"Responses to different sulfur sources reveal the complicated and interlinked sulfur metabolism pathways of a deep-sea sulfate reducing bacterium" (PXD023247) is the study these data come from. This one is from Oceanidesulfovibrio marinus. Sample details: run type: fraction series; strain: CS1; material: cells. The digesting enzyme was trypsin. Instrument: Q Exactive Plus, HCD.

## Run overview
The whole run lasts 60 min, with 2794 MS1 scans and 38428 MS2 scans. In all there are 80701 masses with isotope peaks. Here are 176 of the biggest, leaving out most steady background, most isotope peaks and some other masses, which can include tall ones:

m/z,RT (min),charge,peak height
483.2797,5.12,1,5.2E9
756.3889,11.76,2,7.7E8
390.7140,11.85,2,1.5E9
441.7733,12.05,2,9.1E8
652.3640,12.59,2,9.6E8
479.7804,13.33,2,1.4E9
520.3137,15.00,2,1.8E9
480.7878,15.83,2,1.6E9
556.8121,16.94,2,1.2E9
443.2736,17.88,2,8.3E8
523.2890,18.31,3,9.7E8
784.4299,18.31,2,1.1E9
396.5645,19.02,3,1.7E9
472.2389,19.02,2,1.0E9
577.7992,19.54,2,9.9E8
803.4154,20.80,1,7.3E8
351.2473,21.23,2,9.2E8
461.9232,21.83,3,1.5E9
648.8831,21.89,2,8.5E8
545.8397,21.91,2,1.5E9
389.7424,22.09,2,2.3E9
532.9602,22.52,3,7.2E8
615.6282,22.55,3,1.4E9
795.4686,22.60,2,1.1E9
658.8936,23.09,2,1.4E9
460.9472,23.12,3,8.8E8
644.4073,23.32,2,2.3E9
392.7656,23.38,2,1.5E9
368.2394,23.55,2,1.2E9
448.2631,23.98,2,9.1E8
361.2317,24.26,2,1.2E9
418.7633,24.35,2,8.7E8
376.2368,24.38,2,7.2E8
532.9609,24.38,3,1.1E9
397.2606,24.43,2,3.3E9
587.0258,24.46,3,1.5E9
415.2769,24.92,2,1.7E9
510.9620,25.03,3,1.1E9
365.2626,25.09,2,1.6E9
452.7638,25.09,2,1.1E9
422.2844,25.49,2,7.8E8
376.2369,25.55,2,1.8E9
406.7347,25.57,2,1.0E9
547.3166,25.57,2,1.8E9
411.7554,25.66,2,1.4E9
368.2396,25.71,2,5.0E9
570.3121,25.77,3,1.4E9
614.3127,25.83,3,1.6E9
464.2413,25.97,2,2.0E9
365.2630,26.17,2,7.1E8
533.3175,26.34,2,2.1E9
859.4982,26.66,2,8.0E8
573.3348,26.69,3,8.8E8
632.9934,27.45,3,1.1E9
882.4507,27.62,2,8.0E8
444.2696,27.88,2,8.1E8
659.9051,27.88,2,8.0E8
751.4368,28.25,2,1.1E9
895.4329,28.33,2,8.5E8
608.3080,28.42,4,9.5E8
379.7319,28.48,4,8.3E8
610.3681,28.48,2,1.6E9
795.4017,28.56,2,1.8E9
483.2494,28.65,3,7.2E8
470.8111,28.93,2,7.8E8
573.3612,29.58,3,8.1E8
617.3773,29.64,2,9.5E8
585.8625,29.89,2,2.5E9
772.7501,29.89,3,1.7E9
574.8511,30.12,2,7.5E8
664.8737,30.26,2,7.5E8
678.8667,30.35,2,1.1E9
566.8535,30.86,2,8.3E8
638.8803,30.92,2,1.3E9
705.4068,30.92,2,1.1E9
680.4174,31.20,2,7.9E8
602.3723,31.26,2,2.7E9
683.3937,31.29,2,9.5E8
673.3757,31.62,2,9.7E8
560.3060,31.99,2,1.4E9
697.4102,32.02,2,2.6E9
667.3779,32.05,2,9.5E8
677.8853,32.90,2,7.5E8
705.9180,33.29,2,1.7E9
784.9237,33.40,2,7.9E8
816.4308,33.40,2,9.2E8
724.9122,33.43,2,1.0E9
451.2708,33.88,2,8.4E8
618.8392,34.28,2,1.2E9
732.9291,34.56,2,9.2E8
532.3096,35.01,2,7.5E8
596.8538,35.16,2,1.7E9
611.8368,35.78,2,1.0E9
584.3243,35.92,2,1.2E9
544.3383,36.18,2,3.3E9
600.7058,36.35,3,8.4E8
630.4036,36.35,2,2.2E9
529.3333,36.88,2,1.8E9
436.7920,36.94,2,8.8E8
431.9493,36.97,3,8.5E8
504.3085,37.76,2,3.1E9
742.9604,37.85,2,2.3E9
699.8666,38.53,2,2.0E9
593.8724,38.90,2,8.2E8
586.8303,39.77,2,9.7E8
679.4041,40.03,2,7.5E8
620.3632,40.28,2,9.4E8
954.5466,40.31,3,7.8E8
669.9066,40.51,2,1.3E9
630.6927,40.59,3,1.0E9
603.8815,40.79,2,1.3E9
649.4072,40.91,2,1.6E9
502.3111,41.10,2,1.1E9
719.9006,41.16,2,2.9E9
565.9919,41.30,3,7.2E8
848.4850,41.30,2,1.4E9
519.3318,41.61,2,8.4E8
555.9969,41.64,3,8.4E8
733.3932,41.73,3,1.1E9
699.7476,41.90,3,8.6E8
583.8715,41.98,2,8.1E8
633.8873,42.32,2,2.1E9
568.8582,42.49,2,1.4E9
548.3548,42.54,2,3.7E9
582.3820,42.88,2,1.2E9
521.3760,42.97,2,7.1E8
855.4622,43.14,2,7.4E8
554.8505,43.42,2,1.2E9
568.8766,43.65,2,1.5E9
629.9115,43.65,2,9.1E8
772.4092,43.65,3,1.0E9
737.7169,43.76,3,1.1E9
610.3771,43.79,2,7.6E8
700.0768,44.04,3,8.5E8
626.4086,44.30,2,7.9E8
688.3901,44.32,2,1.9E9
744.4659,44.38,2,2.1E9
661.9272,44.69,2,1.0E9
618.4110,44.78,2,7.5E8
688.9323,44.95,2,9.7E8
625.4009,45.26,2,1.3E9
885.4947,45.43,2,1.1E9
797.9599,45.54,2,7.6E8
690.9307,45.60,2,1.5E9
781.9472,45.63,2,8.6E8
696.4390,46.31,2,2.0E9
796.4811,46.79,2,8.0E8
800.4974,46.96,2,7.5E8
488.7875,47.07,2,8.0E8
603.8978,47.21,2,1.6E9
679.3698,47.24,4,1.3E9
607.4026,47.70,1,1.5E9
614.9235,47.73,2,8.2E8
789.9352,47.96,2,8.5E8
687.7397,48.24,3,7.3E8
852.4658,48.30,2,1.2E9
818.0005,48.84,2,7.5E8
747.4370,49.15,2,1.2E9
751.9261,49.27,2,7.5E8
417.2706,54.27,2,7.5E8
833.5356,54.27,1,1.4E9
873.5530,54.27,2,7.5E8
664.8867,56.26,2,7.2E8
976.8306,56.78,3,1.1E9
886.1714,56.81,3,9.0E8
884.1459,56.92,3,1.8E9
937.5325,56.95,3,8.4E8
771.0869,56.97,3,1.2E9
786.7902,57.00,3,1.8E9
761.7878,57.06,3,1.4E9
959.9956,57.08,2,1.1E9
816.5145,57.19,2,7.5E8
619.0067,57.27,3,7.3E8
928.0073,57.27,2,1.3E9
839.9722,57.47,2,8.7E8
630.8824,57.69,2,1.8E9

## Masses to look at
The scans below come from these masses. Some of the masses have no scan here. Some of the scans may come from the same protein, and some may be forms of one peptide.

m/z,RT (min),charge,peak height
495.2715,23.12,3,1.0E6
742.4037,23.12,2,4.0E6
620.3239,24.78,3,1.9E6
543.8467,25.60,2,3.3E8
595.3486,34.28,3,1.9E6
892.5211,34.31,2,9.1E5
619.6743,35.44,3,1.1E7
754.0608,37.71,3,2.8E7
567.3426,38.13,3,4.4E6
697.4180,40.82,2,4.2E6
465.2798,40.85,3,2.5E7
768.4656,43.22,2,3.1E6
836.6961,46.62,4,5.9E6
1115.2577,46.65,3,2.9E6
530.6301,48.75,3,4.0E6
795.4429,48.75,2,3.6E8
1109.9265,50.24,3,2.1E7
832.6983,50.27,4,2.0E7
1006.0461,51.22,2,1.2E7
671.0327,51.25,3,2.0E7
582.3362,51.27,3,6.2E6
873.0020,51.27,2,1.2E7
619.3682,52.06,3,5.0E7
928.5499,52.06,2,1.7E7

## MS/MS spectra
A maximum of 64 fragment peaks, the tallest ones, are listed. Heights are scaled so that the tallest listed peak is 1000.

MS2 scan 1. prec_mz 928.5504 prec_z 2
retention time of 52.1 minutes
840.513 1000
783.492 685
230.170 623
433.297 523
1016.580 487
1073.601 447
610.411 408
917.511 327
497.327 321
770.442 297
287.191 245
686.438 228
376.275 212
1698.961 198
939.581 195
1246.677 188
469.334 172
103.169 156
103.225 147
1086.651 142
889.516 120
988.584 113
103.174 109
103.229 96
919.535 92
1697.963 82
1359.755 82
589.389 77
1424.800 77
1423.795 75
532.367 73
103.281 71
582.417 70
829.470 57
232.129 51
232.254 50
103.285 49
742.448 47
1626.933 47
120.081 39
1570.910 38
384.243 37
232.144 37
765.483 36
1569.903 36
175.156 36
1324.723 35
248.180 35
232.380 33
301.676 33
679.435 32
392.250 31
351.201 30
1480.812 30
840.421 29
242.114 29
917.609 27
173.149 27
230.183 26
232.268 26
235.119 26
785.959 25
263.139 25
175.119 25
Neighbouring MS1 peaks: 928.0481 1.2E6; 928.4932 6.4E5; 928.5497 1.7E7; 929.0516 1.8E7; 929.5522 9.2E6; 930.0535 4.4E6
Plausible peptides: {"[TMT6plex]-GPILC[Carbamidomethyl]FVGPPGVGK[TMT6plex]": "99%"}
Peak labels: 376.275 is y1, 433.297 is y2, 532.367 is y3, 589.389 is y4, 686.438 is y5, 783.492 is y6, 840.513 is y7, 939.581 is y8, 1086.651 is y9, 1246.677 is y10, 1359.755 is y11, 1569.903 is y13, 287.191 is b1, 384.243 is b2, 497.327 is b3, 610.411 is b4, 770.442 is b5, 917.511 is b6, 1016.580 is b7, 1073.601 is b8, 1324.723 is b11, 1423.795 is b12, 1480.812 is b13, 469.334 is a3, 582.417 is a4, 742.448 is a5, 889.516 is a6, 988.584 is a7, 919.535 is precursor-H2O(2+), 351.201 is int VGPP, 120.081 is immonium F, 230.170 is intact tag, 1424.800 is b12 13C, 1570.910 is y13 13C

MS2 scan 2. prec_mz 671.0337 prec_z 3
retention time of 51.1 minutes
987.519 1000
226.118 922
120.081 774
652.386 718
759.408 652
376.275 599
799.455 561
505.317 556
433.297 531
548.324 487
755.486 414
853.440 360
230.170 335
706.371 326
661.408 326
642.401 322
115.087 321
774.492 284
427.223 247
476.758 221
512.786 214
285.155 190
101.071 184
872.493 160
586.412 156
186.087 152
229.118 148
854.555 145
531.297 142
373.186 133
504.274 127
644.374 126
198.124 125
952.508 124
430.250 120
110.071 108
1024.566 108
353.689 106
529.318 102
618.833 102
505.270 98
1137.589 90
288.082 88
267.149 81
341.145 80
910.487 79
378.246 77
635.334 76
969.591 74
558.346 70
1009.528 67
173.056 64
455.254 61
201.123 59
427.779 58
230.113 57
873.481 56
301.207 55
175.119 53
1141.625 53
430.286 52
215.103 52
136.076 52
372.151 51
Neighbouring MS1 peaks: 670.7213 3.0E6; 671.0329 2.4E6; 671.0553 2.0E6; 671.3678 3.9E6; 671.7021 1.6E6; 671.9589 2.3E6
Plausible peptides: {"[TMT6plex]-AETLDIDPQFFEK[TMT6plex]": "99%"}
Peak labels: 376.275 is y1, 505.317 is y2, 652.386 is y3, 799.455 is y4, 1024.566 is y6, 512.786 is y6(2+), 301.207 is b1, 430.250 is b2, 531.297 is b3, 759.408 is b5, 872.493 is b6, 987.519 is b7, 910.487 is y5-NH3, 455.254 is y5-H2O(2+), 504.274 is y6-NH3(2+), 198.124 is int PQ-CO, 201.123 is int LD-CO, 226.118 is int PQ, 229.118 is int LD, 341.145 is int DPQ, 373.186 is int PQF, 101.071 is immonium Q, 120.081 is immonium F, 230.170 is intact tag

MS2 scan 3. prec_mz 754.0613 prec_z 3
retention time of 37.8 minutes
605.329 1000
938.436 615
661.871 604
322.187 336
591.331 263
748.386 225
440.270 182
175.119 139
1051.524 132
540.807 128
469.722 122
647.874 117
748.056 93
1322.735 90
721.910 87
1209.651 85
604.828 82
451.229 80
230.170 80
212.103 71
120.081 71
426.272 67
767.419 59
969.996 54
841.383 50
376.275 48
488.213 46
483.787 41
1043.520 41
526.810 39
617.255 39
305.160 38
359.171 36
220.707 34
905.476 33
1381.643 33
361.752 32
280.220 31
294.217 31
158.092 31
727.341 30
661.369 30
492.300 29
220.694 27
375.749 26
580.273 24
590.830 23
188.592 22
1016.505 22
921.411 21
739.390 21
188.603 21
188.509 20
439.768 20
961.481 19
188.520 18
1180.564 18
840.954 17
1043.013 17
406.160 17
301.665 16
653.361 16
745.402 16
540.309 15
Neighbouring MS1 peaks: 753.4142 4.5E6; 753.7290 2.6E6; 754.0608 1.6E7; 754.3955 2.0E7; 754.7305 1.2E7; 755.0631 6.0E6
Plausible peptides: {"[TMT6plex]-K[TMT6plex]YESNEIPNFEEFR": "99%"}
Peak labels: 175.119 is y1, 322.187 is y2, 451.229 is y3, 580.273 is y4, 727.341 is y5, 841.383 is y6, 938.436 is y7, 469.722 is y7(2+), 1051.524 is y8, 1180.564 is y9, 1381.643 is y11, 294.217 is b1(2+), 375.749 is b2(2+), 440.270 is b3(2+), 483.787 is b4(2+), 540.807 is b5(2+), 1209.651 is b6, 605.329 is b6(2+), 1322.735 is b7, 661.871 is b7(2+), 767.419 is b9(2+), 840.954 is b10(2+), 905.476 is b11(2+), 969.996 is b12(2+), 1043.520 is b13(2+), 158.092 is y1-NH3, 305.160 is y2-NH3, 921.411 is y7-NH3, 653.361 is b7-NH3(2+), 961.481 is b12-NH3(2+), 748.056 is precursor-H2O(3+), 748.386 is precursor-NH3(3+), 212.103 is int PN, 359.171 is int PNF, 406.160 is int FEE, 488.213 is int PNFE, 617.255 is int PNFEE, 120.081 is immonium F, 230.170 is intact tag

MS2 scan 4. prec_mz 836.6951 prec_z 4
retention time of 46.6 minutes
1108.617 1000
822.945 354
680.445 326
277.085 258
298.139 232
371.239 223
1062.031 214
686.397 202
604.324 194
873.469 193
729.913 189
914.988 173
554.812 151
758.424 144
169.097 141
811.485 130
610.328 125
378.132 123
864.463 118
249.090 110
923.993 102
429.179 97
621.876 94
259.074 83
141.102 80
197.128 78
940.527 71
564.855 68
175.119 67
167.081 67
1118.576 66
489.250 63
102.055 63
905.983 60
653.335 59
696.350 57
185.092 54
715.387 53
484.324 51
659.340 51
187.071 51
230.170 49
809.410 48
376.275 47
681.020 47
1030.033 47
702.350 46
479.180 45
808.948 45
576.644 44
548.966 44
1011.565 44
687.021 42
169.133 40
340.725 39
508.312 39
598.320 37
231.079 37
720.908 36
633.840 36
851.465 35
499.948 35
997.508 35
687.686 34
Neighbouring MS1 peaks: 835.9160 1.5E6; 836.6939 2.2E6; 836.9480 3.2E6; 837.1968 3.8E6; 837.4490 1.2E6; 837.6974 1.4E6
Plausible peptides: {"[TMT6plex]-K[TMT6plex]VEEALNESGETTM[Oxidation]EIPAEMPVLPVR": "99%"}
Peak labels: 175.119 is y1, 371.239 is y3, 484.324 is y4, 680.445 is y6, 340.725 is y6(2+), 811.485 is y7, 940.527 is y8, 1011.565 is y9, 1108.617 is y10, 554.812 is y10(2+), 508.312 is b5(2+), 564.855 is b6(2+), 621.876 is b7(2+), 686.397 is b8(2+), 729.913 is b9(2+), 758.424 is b10(2+), 822.945 is b11(2+), 873.469 is b12(2+), 923.993 is b13(2+), 997.508 is b14(2+), 1062.031 is b15(2+), 1118.576 is b16(2+), 720.908 is b9-H2O(2+), 864.463 is b12-H2O(2+), 914.988 is b13-H2O(2+), 141.102 is int PA-CO, 169.097 is int PA, 169.133 is int PV-CO, 187.071 is int GE, 197.128 is int PV, 231.079 is int TM[Oxidation]-H2O, 249.090 is int TM[Oxidation], 259.074 is int M[Oxidation]E-H2O, 277.085 is int M[Oxidation]E, 298.139 is int PAE, 378.132 is int TM[Oxidation]E, 429.179 is int PAEM, 479.180 is int ETTM[Oxidation], 102.055 is immonium E, 230.170 is intact tag

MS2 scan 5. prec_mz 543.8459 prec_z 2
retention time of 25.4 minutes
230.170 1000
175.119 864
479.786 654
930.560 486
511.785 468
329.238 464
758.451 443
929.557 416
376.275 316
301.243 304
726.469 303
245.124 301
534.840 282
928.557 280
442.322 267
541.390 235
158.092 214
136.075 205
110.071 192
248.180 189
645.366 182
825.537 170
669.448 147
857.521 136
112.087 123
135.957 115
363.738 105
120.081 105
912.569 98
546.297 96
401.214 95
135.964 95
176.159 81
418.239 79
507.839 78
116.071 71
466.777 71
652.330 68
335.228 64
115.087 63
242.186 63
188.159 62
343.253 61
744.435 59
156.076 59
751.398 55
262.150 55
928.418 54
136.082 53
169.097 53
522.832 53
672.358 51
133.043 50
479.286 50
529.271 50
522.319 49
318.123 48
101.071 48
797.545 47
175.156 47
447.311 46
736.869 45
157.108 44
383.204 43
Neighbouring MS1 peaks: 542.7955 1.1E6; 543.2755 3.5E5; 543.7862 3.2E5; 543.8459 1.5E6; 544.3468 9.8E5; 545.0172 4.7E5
Plausible peptides: {"[TMT6plex]-VLVQGVSR": "99%"}
Peak labels: 175.119 is y1, 262.150 is y2, 418.239 is y4, 546.297 is y5, 645.366 is y6, 758.451 is y7, 329.238 is b1, 442.322 is b2, 541.390 is b3, 669.448 is b4, 726.469 is b5, 825.537 is b6, 912.569 is b7, 157.108 is y1-H2O, 158.092 is y1-NH3, 245.124 is y2-NH3, 401.214 is y4-NH3, 529.271 is y5-NH3, 301.243 is a1, 797.545 is a6, 534.840 is precursor-H2O(2+), 101.071 is immonium Q, 112.087 is immonium R-NH3, 230.170 is intact tag

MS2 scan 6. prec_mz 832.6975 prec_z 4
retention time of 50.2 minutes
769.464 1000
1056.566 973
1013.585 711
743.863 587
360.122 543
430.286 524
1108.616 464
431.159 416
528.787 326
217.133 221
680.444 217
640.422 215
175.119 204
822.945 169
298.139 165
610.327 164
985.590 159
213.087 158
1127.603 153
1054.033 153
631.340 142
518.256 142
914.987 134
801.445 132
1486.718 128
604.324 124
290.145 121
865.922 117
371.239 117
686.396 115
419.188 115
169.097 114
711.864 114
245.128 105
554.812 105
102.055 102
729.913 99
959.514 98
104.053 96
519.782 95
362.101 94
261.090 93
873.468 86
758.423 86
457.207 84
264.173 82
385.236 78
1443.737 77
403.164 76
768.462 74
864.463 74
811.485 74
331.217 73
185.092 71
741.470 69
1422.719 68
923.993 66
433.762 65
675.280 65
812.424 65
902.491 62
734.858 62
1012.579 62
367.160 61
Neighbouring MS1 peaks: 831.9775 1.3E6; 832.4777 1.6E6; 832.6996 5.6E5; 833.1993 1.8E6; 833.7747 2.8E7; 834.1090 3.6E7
Against scan 4, the neutral mass is about 15.99 Da lighter. The peaks in common include that scan's b12(2+), b13(2+), y1, y3, y6, y7, y10 and y10(2+). Moved by the same mass, divided by the ion's charge: scan 4's b15(2+) to 1054.033.
Plausible peptides: {"[TMT6plex]-K[TMT6plex]VEEALNESGETTMEIPAEMPVLPVR": "99%"}
Peak labels: 175.119 is y1, 371.239 is y3, 680.444 is y6, 811.485 is y7, 1108.616 is y10, 554.812 is y10(2+), 686.396 is b8(2+), 729.913 is b9(2+), 758.423 is b10(2+), 822.945 is b11(2+), 873.468 is b12(2+), 923.993 is b13(2+), 1054.033 is b15(2+), 1422.719 is b22(2+), 864.463 is b12-H2O(2+), 914.987 is b13-H2O(2+), 298.139 is int PAE, 102.055 is immonium E, 104.053 is immonium M

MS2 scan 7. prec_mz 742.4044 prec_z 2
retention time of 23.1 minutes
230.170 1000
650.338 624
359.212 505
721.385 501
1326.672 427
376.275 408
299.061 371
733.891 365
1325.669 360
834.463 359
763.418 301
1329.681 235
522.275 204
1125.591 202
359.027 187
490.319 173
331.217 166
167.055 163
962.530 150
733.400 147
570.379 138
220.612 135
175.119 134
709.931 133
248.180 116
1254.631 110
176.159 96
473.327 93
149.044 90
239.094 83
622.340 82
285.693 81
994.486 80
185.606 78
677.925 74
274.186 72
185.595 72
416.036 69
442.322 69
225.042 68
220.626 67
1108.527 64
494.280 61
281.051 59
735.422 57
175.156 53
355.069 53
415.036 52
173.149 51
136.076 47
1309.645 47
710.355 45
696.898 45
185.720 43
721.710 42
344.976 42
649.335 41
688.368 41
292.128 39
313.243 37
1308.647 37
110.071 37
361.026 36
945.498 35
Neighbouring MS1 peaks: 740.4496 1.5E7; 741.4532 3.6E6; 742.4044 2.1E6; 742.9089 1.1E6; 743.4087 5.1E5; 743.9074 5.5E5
Plausible peptides: {"[TMT6plex]-EYQIAC[Carbamidomethyl]NK[TMT6plex]": "99%"}
Peak labels: 376.275 is y1, 490.319 is y2, 721.385 is y4, 962.530 is y6, 1125.591 is y7, 359.212 is b1, 522.275 is b2, 650.338 is b3, 763.418 is b4, 834.463 is b5, 994.486 is b6, 1108.527 is b7, 945.498 is y6-NH3, 331.217 is a1, 494.280 is a2, 622.340 is a3, 735.422 is a4, 733.400 is precursor-H2O(2+), 733.891 is precursor-NH3(2+), 292.128 is int YQ, 136.076 is immonium Y, 230.170 is intact tag

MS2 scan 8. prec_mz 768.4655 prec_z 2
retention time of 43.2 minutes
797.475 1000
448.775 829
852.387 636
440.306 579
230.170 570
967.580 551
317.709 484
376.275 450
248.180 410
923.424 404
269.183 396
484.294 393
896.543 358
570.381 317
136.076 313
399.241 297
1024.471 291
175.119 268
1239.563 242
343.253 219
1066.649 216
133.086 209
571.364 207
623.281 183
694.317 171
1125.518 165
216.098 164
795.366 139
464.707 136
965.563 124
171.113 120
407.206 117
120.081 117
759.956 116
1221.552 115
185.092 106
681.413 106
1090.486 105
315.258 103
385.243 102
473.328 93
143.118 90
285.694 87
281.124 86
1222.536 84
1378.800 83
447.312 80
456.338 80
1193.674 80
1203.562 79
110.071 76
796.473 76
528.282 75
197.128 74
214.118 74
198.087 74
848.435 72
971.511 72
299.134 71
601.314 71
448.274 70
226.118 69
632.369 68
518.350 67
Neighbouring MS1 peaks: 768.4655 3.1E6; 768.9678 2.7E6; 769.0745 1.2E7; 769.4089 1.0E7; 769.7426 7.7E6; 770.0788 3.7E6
Plausible peptides: {"[TMT6plex]-IIDNGIGFTK[TMT6plex]": "90%"}
Peak labels: 376.275 is y1, 681.413 is y4, 965.563 is y7, 1193.674 is y9, 343.253 is b1, 456.338 is b2, 571.364 is b3, 315.258 is a1, 759.956 is precursor-NH3(2+), 120.081 is immonium F, 230.170 is intact tag

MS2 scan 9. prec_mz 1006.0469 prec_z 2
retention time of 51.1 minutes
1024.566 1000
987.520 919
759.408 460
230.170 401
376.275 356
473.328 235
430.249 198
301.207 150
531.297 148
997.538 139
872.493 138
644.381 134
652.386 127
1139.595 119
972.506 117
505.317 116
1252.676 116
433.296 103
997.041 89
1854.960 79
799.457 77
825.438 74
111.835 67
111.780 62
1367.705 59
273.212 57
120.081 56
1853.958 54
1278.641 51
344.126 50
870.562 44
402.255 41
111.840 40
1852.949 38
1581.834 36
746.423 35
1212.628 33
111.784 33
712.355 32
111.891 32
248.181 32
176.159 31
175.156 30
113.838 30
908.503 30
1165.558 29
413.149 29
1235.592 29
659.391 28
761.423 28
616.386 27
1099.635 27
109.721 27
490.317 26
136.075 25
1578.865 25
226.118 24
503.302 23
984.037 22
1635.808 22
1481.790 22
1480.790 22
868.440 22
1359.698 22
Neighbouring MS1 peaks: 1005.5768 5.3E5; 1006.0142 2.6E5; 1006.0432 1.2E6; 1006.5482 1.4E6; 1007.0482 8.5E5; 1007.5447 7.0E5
The same neutral mass as scan 2, at another charge and at about the same time. Shared peaks include that scan's b5, b6, b7, y1, y2, y3, y4 and y6.
Plausible peptides: {"[TMT6plex]-AETLDIDPQFFEK[TMT6plex]": "99%"}
Peak labels: 376.275 is y1, 505.317 is y2, 652.386 is y3, 799.457 is y4, 1024.566 is y6, 1139.595 is y7, 1252.676 is y8, 1367.705 is y9, 1480.790 is y10, 1581.834 is y11, 301.207 is b1, 430.249 is b2, 531.297 is b3, 644.381 is b4, 759.408 is b5, 872.493 is b6, 987.520 is b7, 1212.628 is b9, 1359.698 is b10, 1635.808 is b12, 273.212 is a1, 402.255 is a2, 503.302 is a3, 616.386 is a4, 997.041 is precursor-H2O(2+), 997.538 is precursor-NH3(2+), 226.118 is int PQ, 120.081 is immonium F, 230.170 is intact tag, 1481.790 is y10 13C

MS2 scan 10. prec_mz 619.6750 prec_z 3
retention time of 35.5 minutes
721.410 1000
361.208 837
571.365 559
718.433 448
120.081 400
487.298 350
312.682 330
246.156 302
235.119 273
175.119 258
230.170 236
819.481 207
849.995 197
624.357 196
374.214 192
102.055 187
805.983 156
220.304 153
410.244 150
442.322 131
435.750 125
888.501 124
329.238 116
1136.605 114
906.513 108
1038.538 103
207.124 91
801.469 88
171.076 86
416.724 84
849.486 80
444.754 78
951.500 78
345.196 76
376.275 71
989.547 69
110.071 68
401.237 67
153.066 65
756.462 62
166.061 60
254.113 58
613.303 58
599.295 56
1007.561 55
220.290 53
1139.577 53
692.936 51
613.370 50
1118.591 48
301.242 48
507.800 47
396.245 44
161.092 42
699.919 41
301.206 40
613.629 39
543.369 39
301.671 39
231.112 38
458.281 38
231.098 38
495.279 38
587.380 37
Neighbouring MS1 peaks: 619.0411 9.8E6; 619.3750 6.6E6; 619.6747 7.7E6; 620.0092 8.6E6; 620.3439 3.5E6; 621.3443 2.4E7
Plausible peptides: {"[TMT6plex]-VLEFTSTEPHIQAR": "99%"}
Peak labels: 175.119 is y1, 246.156 is y2, 374.214 is y3, 487.298 is y4, 624.357 is y5, 312.682 is y5(2+), 721.410 is y6, 361.208 is y6(2+), 951.500 is y8, 1038.538 is y9, 1139.577 is y10, 329.238 is b1, 442.322 is b2, 571.365 is b3, 718.433 is b4, 819.481 is b5, 906.513 is b6, 1007.561 is b7, 1136.605 is b8, 416.724 is y7-H2O(2+), 801.469 is b5-H2O, 888.501 is b6-H2O, 989.547 is b7-H2O, 1118.591 is b8-H2O, 301.242 is a1, 543.369 is a3, 207.124 is int PH-CO, 231.098 is int TE, 235.119 is int PH, 102.055 is immonium E, 110.071 is immonium H, 120.081 is immonium F, 230.170 is intact tag

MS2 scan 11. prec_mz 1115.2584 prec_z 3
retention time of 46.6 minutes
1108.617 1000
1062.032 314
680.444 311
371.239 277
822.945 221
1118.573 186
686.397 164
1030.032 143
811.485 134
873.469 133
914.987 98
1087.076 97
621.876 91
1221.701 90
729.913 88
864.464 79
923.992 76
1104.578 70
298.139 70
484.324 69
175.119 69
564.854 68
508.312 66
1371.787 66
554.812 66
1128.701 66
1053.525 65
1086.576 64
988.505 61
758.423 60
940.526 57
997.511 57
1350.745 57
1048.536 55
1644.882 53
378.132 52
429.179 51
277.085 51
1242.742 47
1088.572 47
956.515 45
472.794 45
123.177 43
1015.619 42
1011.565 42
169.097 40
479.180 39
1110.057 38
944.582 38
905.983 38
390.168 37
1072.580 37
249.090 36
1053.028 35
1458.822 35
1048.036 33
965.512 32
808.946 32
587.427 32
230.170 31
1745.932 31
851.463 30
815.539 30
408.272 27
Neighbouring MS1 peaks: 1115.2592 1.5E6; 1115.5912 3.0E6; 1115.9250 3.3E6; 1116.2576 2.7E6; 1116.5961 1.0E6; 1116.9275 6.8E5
Same neutral mass as scan 4, at another charge and at about the same time. Shared peaks include scan 4's y3, y4, y6, y7, y8, y9, y10 and y10(2+).
Plausible peptides: {"[TMT6plex]-K[TMT6plex]VEEALNESGETTM[Oxidation]EIPAEMPVLPVR": "99%"}
Peak labels: 175.119 is y1, 371.239 is y3, 484.324 is y4, 680.444 is y6, 811.485 is y7, 940.526 is y8, 1011.565 is y9, 1108.617 is y10, 554.812 is y10(2+), 1221.701 is y11, 1350.745 is y12, 587.427 is b1, 815.539 is b3, 408.272 is b3(2+), 944.582 is b4, 472.794 is b4(2+), 1015.619 is b5, 508.312 is b5(2+), 1128.701 is b6, 564.854 is b6(2+), 1242.742 is b7, 621.876 is b7(2+), 1371.787 is b8, 686.397 is b8(2+), 1458.822 is b9, 729.913 is b9(2+), 758.423 is b10(2+), 1644.882 is b11, 822.945 is b11(2+), 1745.932 is b12, 873.469 is b12(2+), 923.992 is b13(2+), 997.511 is b14(2+), 1062.032 is b15(2+), 1118.573 is b16(2+), 864.464 is b12-H2O(2+), 914.987 is b13-H2O(2+), 988.505 is b14-H2O(2+), 1053.028 is b15-H2O(2+), 1053.525 is b15-NH3(2+), 1110.057 is b16-NH3(2+), 169.097 is int PA, 249.090 is int TM[Oxidation], 277.085 is int M[Oxidation]E, 298.139 is int PAE, 378.132 is int TM[Oxidation]E, 390.168 is int M[Oxidation]EI, 429.179 is int PAEM, 479.180 is int ETTM[Oxidation], 230.170 is intact tag

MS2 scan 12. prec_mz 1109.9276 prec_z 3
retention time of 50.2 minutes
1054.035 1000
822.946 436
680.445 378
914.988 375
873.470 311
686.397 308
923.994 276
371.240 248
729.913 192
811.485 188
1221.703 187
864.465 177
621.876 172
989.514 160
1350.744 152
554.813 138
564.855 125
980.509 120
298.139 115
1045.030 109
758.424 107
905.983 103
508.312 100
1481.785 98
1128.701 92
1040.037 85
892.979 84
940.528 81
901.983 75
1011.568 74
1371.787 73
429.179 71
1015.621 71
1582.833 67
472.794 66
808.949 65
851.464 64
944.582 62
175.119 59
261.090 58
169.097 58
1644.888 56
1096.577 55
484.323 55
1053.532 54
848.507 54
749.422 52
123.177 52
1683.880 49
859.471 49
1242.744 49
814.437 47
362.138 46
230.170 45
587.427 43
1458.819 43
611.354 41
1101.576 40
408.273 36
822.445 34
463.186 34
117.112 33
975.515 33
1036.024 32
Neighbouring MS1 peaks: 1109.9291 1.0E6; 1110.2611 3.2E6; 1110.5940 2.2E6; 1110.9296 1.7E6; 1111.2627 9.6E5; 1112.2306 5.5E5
Same neutral mass as scan 6, at another charge and at about the same time. Recurring here: that scan's b12(2+), b13(2+), b15(2+), y1, y3, y6, y7 and y10(2+).
Plausible peptides: {"[TMT6plex]-K[TMT6plex]VEEALNESGETTMEIPAEMPVLPVR": "99%"}
Peak labels: 175.119 is y1, 371.240 is y3, 484.323 is y4, 680.445 is y6, 811.485 is y7, 940.528 is y8, 1011.568 is y9, 554.813 is y10(2+), 1221.703 is y11, 611.354 is y11(2+), 1350.744 is y12, 1481.785 is y13, 1582.833 is y14, 1683.880 is y15, 587.427 is b1, 408.273 is b3(2+), 944.582 is b4, 472.794 is b4(2+), 1015.621 is b5, 508.312 is b5(2+), 1128.701 is b6, 564.855 is b6(2+), 1242.744 is b7, 621.876 is b7(2+), 1371.787 is b8, 686.397 is b8(2+), 1458.819 is b9, 729.913 is b9(2+), 758.424 is b10(2+), 1644.888 is b11, 822.946 is b11(2+), 873.470 is b12(2+), 923.994 is b13(2+), 989.514 is b14(2+), 1054.035 is b15(2+), 749.422 is b10-H2O(2+), 814.437 is b11-NH3(2+), 864.465 is b12-H2O(2+), 914.988 is b13-H2O(2+), 980.509 is b14-H2O(2+), 1045.030 is b15-H2O(2+), 1101.576 is b16-H2O(2+), 169.097 is int PA, 261.090 is int ME, 298.139 is int PAE, 362.138 is int TME, 429.179 is int PAEM, 463.186 is int ETTM, 230.170 is intact tag

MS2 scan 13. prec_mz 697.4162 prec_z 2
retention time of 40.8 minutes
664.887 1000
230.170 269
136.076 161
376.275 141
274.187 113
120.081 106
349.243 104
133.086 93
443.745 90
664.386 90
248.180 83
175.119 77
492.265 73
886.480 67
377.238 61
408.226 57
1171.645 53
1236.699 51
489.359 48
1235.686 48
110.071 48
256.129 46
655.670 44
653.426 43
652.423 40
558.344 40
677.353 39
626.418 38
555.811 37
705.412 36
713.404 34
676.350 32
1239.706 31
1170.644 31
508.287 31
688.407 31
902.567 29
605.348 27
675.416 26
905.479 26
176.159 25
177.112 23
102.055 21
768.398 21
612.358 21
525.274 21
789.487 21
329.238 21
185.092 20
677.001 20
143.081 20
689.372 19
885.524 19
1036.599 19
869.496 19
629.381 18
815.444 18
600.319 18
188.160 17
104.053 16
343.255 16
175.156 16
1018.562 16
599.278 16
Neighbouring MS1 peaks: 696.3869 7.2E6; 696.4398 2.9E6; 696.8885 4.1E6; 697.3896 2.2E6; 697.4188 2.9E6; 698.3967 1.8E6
Plausible peptides: {"[TMT6plex]-FDIYHLK[TMT6plex]": "99%"}
Peak labels: 376.275 is y1, 489.359 is y2, 626.418 is y3, 789.487 is y4, 902.567 is y5, 377.238 is b1, 492.265 is b2, 605.348 is b3, 905.479 is b5, 1018.562 is b6, 349.243 is a1, 688.407 is precursor-H2O(2+), 110.071 is immonium H, 120.081 is immonium F, 136.076 is immonium Y, 230.170 is intact tag

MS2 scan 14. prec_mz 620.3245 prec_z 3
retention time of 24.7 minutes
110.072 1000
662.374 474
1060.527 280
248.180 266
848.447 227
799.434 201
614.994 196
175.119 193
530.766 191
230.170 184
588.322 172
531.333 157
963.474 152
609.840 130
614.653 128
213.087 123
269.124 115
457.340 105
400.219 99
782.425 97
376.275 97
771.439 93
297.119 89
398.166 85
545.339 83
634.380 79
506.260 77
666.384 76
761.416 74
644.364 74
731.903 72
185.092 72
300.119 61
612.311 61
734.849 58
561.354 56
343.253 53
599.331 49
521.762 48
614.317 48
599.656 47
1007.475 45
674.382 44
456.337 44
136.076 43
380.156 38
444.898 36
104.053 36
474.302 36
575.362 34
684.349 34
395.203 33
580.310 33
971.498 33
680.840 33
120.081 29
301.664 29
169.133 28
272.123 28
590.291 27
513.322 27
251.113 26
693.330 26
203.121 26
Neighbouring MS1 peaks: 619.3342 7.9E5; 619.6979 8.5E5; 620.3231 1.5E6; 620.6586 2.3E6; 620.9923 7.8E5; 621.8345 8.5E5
Plausible peptides: {"[TMT6plex]-LTSMHPDSSEATVVR": "99%"}
Peak labels: 175.119 is y1, 474.302 is y4, 545.339 is y5, 674.382 is y6, 761.416 is y7, 848.447 is y8, 963.474 is y9, 1060.527 is y10, 530.766 is y10(2+), 343.253 is b1, 531.333 is b3, 662.374 is b4, 799.434 is b5, 400.219 is b5(2+), 506.260 is b7(2+), 693.330 is b11(2+), 521.762 is y10-H2O(2+), 590.291 is y11-H2O(2+), 513.322 is b3-H2O, 644.364 is b4-H2O, 734.849 is b12-H2O(2+), 634.380 is a4, 771.439 is a5, 614.317 is precursor-H2O(3+), 614.653 is precursor-NH3(3+), 185.092 is int PD-CO, 213.087 is int PD, 300.119 is int PDS, 104.053 is immonium M, 110.072 is immonium H, 230.170 is intact tag

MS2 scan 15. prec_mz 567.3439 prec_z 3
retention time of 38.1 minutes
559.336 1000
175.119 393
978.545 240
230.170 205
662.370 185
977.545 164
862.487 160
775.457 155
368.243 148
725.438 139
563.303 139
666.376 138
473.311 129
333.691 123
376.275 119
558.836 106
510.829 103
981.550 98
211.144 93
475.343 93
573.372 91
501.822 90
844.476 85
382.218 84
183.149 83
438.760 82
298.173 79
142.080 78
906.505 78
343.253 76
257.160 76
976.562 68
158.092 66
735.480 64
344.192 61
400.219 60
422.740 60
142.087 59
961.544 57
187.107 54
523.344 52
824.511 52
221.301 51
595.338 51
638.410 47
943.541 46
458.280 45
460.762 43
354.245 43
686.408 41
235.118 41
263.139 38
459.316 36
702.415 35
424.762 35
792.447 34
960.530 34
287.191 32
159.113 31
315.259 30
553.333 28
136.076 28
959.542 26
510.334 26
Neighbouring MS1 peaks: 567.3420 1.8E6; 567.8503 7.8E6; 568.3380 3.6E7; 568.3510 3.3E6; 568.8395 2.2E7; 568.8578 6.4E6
Plausible peptides: {"[TMT6plex]-LN[Deamidated]HAPLVSYVK[TMT6plex]": "99%"}
Peak labels: 376.275 is y1, 475.343 is y2, 638.410 is y3, 725.438 is y4, 824.511 is y5, 343.253 is b1, 458.280 is b2, 595.338 is b3, 298.173 is b3(2+), 666.376 is b4, 333.691 is b4(2+), 382.218 is b5(2+), 438.760 is b6(2+), 315.259 is a1, 136.076 is immonium Y, 230.170 is intact tag

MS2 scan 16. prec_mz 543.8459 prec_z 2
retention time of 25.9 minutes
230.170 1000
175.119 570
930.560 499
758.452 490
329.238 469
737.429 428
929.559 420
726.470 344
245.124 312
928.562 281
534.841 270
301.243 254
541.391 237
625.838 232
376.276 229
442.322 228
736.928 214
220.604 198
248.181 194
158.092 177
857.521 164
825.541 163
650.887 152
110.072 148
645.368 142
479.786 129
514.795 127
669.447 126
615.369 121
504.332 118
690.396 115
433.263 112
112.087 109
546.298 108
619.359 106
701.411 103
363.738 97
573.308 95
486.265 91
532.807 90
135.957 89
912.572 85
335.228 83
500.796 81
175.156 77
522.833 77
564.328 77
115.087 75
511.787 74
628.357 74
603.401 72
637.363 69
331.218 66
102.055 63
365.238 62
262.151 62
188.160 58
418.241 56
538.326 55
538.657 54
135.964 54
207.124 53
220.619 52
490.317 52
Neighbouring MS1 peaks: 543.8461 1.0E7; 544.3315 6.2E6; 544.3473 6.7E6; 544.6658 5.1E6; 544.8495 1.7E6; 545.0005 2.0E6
Same precursor as scan 5. Shared peaks include scan 5's b6, b7, y1, y2, y4, y5, y6 and y7.
Plausible peptides: {"[TMT6plex]-VLVQGVSR": "99%"}
Peak labels: 175.119 is y1, 262.151 is y2, 418.241 is y4, 546.298 is y5, 645.368 is y6, 758.452 is y7, 329.238 is b1, 442.322 is b2, 541.391 is b3, 669.447 is b4, 726.470 is b5, 825.541 is b6, 912.572 is b7, 158.092 is y1-NH3, 245.124 is y2-NH3, 301.243 is a1, 534.841 is precursor-H2O(2+), 112.087 is immonium R-NH3, 230.170 is intact tag

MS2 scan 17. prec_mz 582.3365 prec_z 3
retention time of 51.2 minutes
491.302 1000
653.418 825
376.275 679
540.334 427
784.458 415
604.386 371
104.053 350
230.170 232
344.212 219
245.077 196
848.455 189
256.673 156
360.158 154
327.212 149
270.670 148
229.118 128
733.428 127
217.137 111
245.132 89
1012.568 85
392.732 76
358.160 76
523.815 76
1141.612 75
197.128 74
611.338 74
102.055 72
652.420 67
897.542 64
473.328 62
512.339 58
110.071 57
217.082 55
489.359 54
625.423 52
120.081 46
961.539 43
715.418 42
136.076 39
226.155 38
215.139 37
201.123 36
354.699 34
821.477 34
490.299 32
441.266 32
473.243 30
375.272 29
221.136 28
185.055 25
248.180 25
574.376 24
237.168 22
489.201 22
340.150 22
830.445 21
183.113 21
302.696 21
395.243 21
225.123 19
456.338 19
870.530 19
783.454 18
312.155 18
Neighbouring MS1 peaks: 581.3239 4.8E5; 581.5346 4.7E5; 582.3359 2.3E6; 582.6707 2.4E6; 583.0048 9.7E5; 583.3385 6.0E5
Plausible peptides: {"[TMT6plex]-NPVIMLDEIDK[TMT6plex]": "99%"}
Peak labels: 376.275 is y1, 491.302 is y2, 604.386 is y3, 302.696 is y3(2+), 733.428 is y4, 848.455 is y5, 961.539 is y6, 344.212 is b1, 441.266 is b2, 540.334 is b3, 653.418 is b4, 784.458 is b5, 897.542 is b6, 1012.568 is b7, 1141.612 is b8, 715.418 is y4-H2O, 830.445 is y5-H2O, 512.339 is a3, 625.423 is a4, 197.128 is int PV, 201.123 is int LD-CO, 217.082 is int DE-CO, 217.137 is int IM-CO, 229.118 is int LD, 245.077 is int DE, 245.132 is int IM, 340.150 is int LDE-H2O, 358.160 is int LDE, 360.158 is int MLD, 473.243 is int IMLD, 489.201 is int MLDE, 102.055 is immonium E, 104.053 is immonium M, 230.170 is intact tag

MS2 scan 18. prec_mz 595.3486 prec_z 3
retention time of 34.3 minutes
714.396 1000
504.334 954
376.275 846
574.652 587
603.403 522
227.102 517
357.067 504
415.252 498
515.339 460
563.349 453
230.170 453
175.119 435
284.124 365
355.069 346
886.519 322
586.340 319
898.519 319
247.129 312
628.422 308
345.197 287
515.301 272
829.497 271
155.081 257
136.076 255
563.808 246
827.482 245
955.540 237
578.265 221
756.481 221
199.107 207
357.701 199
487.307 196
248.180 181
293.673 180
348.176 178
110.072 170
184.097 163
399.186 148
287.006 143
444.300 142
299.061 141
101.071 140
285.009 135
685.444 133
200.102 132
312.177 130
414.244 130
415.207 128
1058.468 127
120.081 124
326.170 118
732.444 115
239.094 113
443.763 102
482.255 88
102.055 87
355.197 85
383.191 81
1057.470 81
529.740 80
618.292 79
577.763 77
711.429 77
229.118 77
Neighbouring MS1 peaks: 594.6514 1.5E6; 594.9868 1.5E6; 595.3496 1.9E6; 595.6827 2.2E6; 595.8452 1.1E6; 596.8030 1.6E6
Plausible peptides: {"[TMT6plex]-N[Deamidated]AVAQLAGPEVQK[TMT6plex]": "99%"}
Peak labels: 376.275 is y1, 504.334 is y2, 603.403 is y3, 732.444 is y4, 829.497 is y5, 415.252 is y5(2+), 886.519 is y6, 443.763 is y6(2+), 345.197 is b1, 515.301 is b3, 586.340 is b4, 714.396 is b5, 827.482 is b6, 898.519 is b7, 955.540 is b8, 487.307 is a3, 284.124 is int GPE, 326.170 is int PEV, 383.191 is int GPEV, 101.071 is immonium Q, 102.055 is immonium E, 230.170 is intact tag

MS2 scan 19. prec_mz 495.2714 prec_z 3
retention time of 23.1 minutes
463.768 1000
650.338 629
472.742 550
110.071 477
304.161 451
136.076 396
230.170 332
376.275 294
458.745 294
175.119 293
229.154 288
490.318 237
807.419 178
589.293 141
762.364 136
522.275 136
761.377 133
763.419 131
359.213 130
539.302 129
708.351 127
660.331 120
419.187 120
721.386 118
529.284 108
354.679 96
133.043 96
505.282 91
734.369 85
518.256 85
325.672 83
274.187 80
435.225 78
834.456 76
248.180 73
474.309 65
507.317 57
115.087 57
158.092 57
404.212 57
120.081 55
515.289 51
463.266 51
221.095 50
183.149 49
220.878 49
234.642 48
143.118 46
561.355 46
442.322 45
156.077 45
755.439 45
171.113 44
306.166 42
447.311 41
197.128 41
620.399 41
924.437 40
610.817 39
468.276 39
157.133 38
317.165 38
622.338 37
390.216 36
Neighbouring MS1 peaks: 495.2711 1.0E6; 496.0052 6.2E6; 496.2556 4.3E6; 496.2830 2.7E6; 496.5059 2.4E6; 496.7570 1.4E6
The same neutral mass as scan 7, in a different charge state and at about the same time. Shared peaks include that scan's b1, b2, b3, b4, b5, y1, y2 and y4.
Plausible peptides: {"[TMT6plex]-EYQIAC[Carbamidomethyl]NK[TMT6plex]": "99%"}
Peak labels: 376.275 is y1, 490.318 is y2, 721.386 is y4, 359.213 is b1, 522.275 is b2, 650.338 is b3, 763.419 is b4, 834.456 is b5, 317.165 is y3-NH3(2+), 622.338 is a3, 133.043 is immonium C(cam), 136.076 is immonium Y, 230.170 is intact tag
Looks chimeric with: [TMT6plex]-EHPDVHIYTAAVDER/4 at m/z 496.01, with 175.119 is y1, 304.161 is y2, 419.187 is y3, 518.256 is y4, 589.293 is y5, 660.331 is y6, 708.351 is b4, 761.377 is y7, 807.419 is b5, 924.437 is y8

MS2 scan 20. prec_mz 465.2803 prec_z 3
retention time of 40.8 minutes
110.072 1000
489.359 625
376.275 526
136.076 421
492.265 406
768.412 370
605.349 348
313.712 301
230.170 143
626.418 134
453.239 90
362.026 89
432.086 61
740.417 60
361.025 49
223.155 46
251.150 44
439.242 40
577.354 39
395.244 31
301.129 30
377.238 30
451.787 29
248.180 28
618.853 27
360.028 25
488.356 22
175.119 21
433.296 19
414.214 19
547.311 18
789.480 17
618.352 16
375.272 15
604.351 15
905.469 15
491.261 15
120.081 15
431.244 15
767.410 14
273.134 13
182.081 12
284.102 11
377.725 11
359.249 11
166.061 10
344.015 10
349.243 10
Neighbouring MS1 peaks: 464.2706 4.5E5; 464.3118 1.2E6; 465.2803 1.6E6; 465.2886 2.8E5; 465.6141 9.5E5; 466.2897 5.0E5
The same neutral mass as scan 13, in a different charge state and at about the same time. Recurring here: that scan's b1, b2, b3, b5, y1, y2, y3 and y4.
Plausible peptides: {"[TMT6plex]-FDIYHLK[TMT6plex]": "99%"}
Peak labels: 376.275 is y1, 489.359 is y2, 626.418 is y3, 313.712 is y3(2+), 789.480 is y4, 395.244 is y4(2+), 451.787 is y5(2+), 377.238 is b1, 492.265 is b2, 605.349 is b3, 768.412 is b4, 905.469 is b5, 453.239 is b5(2+), 359.249 is y1-NH3, 349.243 is a1, 577.354 is a3, 740.417 is a4, 223.155 is int HL-CO, 251.150 is int HL, 273.134 is int YH-CO, 301.129 is int YH, 414.214 is int IYH, 110.072 is immonium H, 120.081 is immonium F, 136.076 is immonium Y, 230.170 is intact tag

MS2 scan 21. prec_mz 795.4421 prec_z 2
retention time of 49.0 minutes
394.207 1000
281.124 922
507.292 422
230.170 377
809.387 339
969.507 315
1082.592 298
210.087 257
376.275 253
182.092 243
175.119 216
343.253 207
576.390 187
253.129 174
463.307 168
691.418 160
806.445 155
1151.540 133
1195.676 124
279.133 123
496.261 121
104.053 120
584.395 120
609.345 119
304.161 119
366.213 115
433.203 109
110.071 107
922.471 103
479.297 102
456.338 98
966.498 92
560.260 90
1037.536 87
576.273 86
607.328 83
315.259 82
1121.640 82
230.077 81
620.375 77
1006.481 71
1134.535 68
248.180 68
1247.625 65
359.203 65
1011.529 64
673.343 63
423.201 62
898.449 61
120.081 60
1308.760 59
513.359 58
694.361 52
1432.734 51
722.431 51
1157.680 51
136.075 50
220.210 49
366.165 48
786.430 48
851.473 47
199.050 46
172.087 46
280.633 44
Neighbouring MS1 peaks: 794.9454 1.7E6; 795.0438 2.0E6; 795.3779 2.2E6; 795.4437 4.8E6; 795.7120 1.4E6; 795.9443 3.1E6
Plausible peptides: {"[TMT6plex]-LLGAPTFLDEER": "90%"}
Peak labels: 175.119 is y1, 304.161 is y2, 433.203 is y3, 1006.481 is y8, 1134.535 is y10, 1247.625 is y11, 343.253 is b1, 456.338 is b2, 513.359 is b3, 584.395 is b4, 1157.680 is b9, 315.259 is a1, 786.430 is precursor-H2O(2+), 120.081 is immonium F, 230.170 is intact tag
Looks chimeric with: [TMT6plex]-FTESDLNDMADEIIHTM[Oxidation]R/3 at m/z 795.04, with 423.201 is y3, 560.260 is y4, 607.328 is b3, 673.343 is y5, 694.361 is b4, 809.387 is b5, 922.471 is b6, 1151.540 is b8

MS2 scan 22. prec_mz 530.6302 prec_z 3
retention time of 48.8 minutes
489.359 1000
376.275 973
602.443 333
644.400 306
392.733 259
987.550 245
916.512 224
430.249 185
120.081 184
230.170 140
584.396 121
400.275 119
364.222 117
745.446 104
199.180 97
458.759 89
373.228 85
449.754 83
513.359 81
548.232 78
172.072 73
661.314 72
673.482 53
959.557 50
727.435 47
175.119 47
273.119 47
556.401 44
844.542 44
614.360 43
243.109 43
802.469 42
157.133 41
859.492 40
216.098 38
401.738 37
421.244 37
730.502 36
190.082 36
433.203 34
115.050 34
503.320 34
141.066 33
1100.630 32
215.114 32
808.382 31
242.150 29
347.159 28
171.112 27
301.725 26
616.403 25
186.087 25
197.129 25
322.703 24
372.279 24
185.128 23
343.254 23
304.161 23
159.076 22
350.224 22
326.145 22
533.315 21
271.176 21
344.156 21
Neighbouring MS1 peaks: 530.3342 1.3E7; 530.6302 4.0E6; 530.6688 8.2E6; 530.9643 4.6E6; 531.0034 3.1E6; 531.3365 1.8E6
The same neutral mass as scan 21, in a different charge state and at about the same time. Shared peaks include that scan's b1, b3, b4, y1, y2 and y3.
Plausible peptides: {"[TMT6plex]-LLGAPTFLDEER": "90%"}
Peak labels: 175.119 is y1, 304.161 is y2, 433.203 is y3, 548.232 is y4, 661.314 is y5, 808.382 is y6, 343.254 is b1, 513.359 is b3, 584.396 is b4, 556.401 is a4, 120.081 is immonium F, 230.170 is intact tag
Looks chimeric with: [TMT6plex]-GIMLTGGGALLK[TMT6plex]/3 at m/z 530.33, with 376.275 is y1, 400.275 is b2, 489.359 is y2, 602.443 is y3, 644.400 is b4, 673.482 is y4, 730.502 is y5, 745.446 is b5, 802.469 is b6, 844.542 is y7, 859.492 is b7, 916.512 is b8, 987.550 is b9, 1100.630 is b10

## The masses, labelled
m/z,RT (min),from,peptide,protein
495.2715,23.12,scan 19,[TMT6plex]-EYQIAC[Carbamidomethyl]NK[TMT6plex],"Histidine kinase-, DNA gyrase B-, and HSP90-like ATPase (A0ABX6NH80)"
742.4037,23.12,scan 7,[TMT6plex]-EYQIAC[Carbamidomethyl]NK[TMT6plex],"Histidine kinase-, DNA gyrase B-, and HSP90-like ATPase (A0ABX6NH80)"
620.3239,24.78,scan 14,[TMT6plex]-LTSMHPDSSEATVVR,lon
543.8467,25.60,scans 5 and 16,[TMT6plex]-VLVQGVSR,lon
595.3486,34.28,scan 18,[TMT6plex]-N[Deamidated]AVAQLAGPEVQK[TMT6plex],"Histidine kinase-, DNA gyrase B-, and HSP90-like ATPase (A0ABX6NH80)"
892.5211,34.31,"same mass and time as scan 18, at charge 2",[TMT6plex]-N[Deamidated]AVAQLAGPEVQK[TMT6plex],"Histidine kinase-, DNA gyrase B-, and HSP90-like ATPase (A0ABX6NH80)"
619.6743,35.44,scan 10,[TMT6plex]-VLEFTSTEPHIQAR,lon
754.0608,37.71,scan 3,[TMT6plex]-K[TMT6plex]YESNEIPNFEEFR,"Histidine kinase-, DNA gyrase B-, and HSP90-like ATPase (A0ABX6NH80)"
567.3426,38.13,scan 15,[TMT6plex]-LN[Deamidated]HAPLVSYVK[TMT6plex],"Histidine kinase-, DNA gyrase B-, and HSP90-like ATPase (A0ABX6NH80)"
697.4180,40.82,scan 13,[TMT6plex]-FDIYHLK[TMT6plex],"Histidine kinase-, DNA gyrase B-, and HSP90-like ATPase (A0ABX6NH80)"
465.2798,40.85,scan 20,[TMT6plex]-FDIYHLK[TMT6plex],"Histidine kinase-, DNA gyrase B-, and HSP90-like ATPase (A0ABX6NH80)"
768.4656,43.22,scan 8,[TMT6plex]-IIDNGIGFTK[TMT6plex],"Histidine kinase-, DNA gyrase B-, and HSP90-like ATPase (A0ABX6NH80)"
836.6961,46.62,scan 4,[TMT6plex]-K[TMT6plex]VEEALNESGETTM[Oxidation]EIPAEMPVLPVR,lon
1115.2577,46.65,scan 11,[TMT6plex]-K[TMT6plex]VEEALNESGETTM[Oxidation]EIPAEMPVLPVR,lon
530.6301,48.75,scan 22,[TMT6plex]-LLGAPTFLDEER,lon
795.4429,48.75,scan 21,[TMT6plex]-LLGAPTFLDEER,lon
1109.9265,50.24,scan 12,[TMT6plex]-K[TMT6plex]VEEALNESGETTMEIPAEMPVLPVR,lon
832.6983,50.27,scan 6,[TMT6plex]-K[TMT6plex]VEEALNESGETTMEIPAEMPVLPVR,lon
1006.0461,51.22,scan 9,[TMT6plex]-AETLDIDPQFFEK[TMT6plex],lon
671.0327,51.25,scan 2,[TMT6plex]-AETLDIDPQFFEK[TMT6plex],lon
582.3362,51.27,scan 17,[TMT6plex]-NPVIMLDEIDK[TMT6plex],lon
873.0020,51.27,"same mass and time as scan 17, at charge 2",[TMT6plex]-NPVIMLDEIDK[TMT6plex],lon
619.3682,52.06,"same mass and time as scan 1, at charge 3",[TMT6plex]-GPILC[Carbamidomethyl]FVGPPGVGK[TMT6plex],lon
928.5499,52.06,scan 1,[TMT6plex]-GPILC[Carbamidomethyl]FVGPPGVGK[TMT6plex],lon

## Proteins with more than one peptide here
- Scans 1, 2, 4, 5, 6, 9, 10, 11, 12, 14, 16, 17, 21 and 22: 8 peptides of Lon protease (lon, A0A6P1ZFG2). These scans cover residues 21-46, 119-126, 129-142, 309-323, 380-393, 448-458, 609-620 and 680-692 of its 808 residues.
- Scans 3, 7, 8, 13, 15, 18, 19 and 20: 6 peptides of Histidine kinase-, DNA gyrase B-, and HSP90-like ATPase (E8L03_11390, A0ABX6NH80). These scans cover residues 13-25, 73-82, 231-237, 401-414, 427-437 and 506-513 of its 656 residues.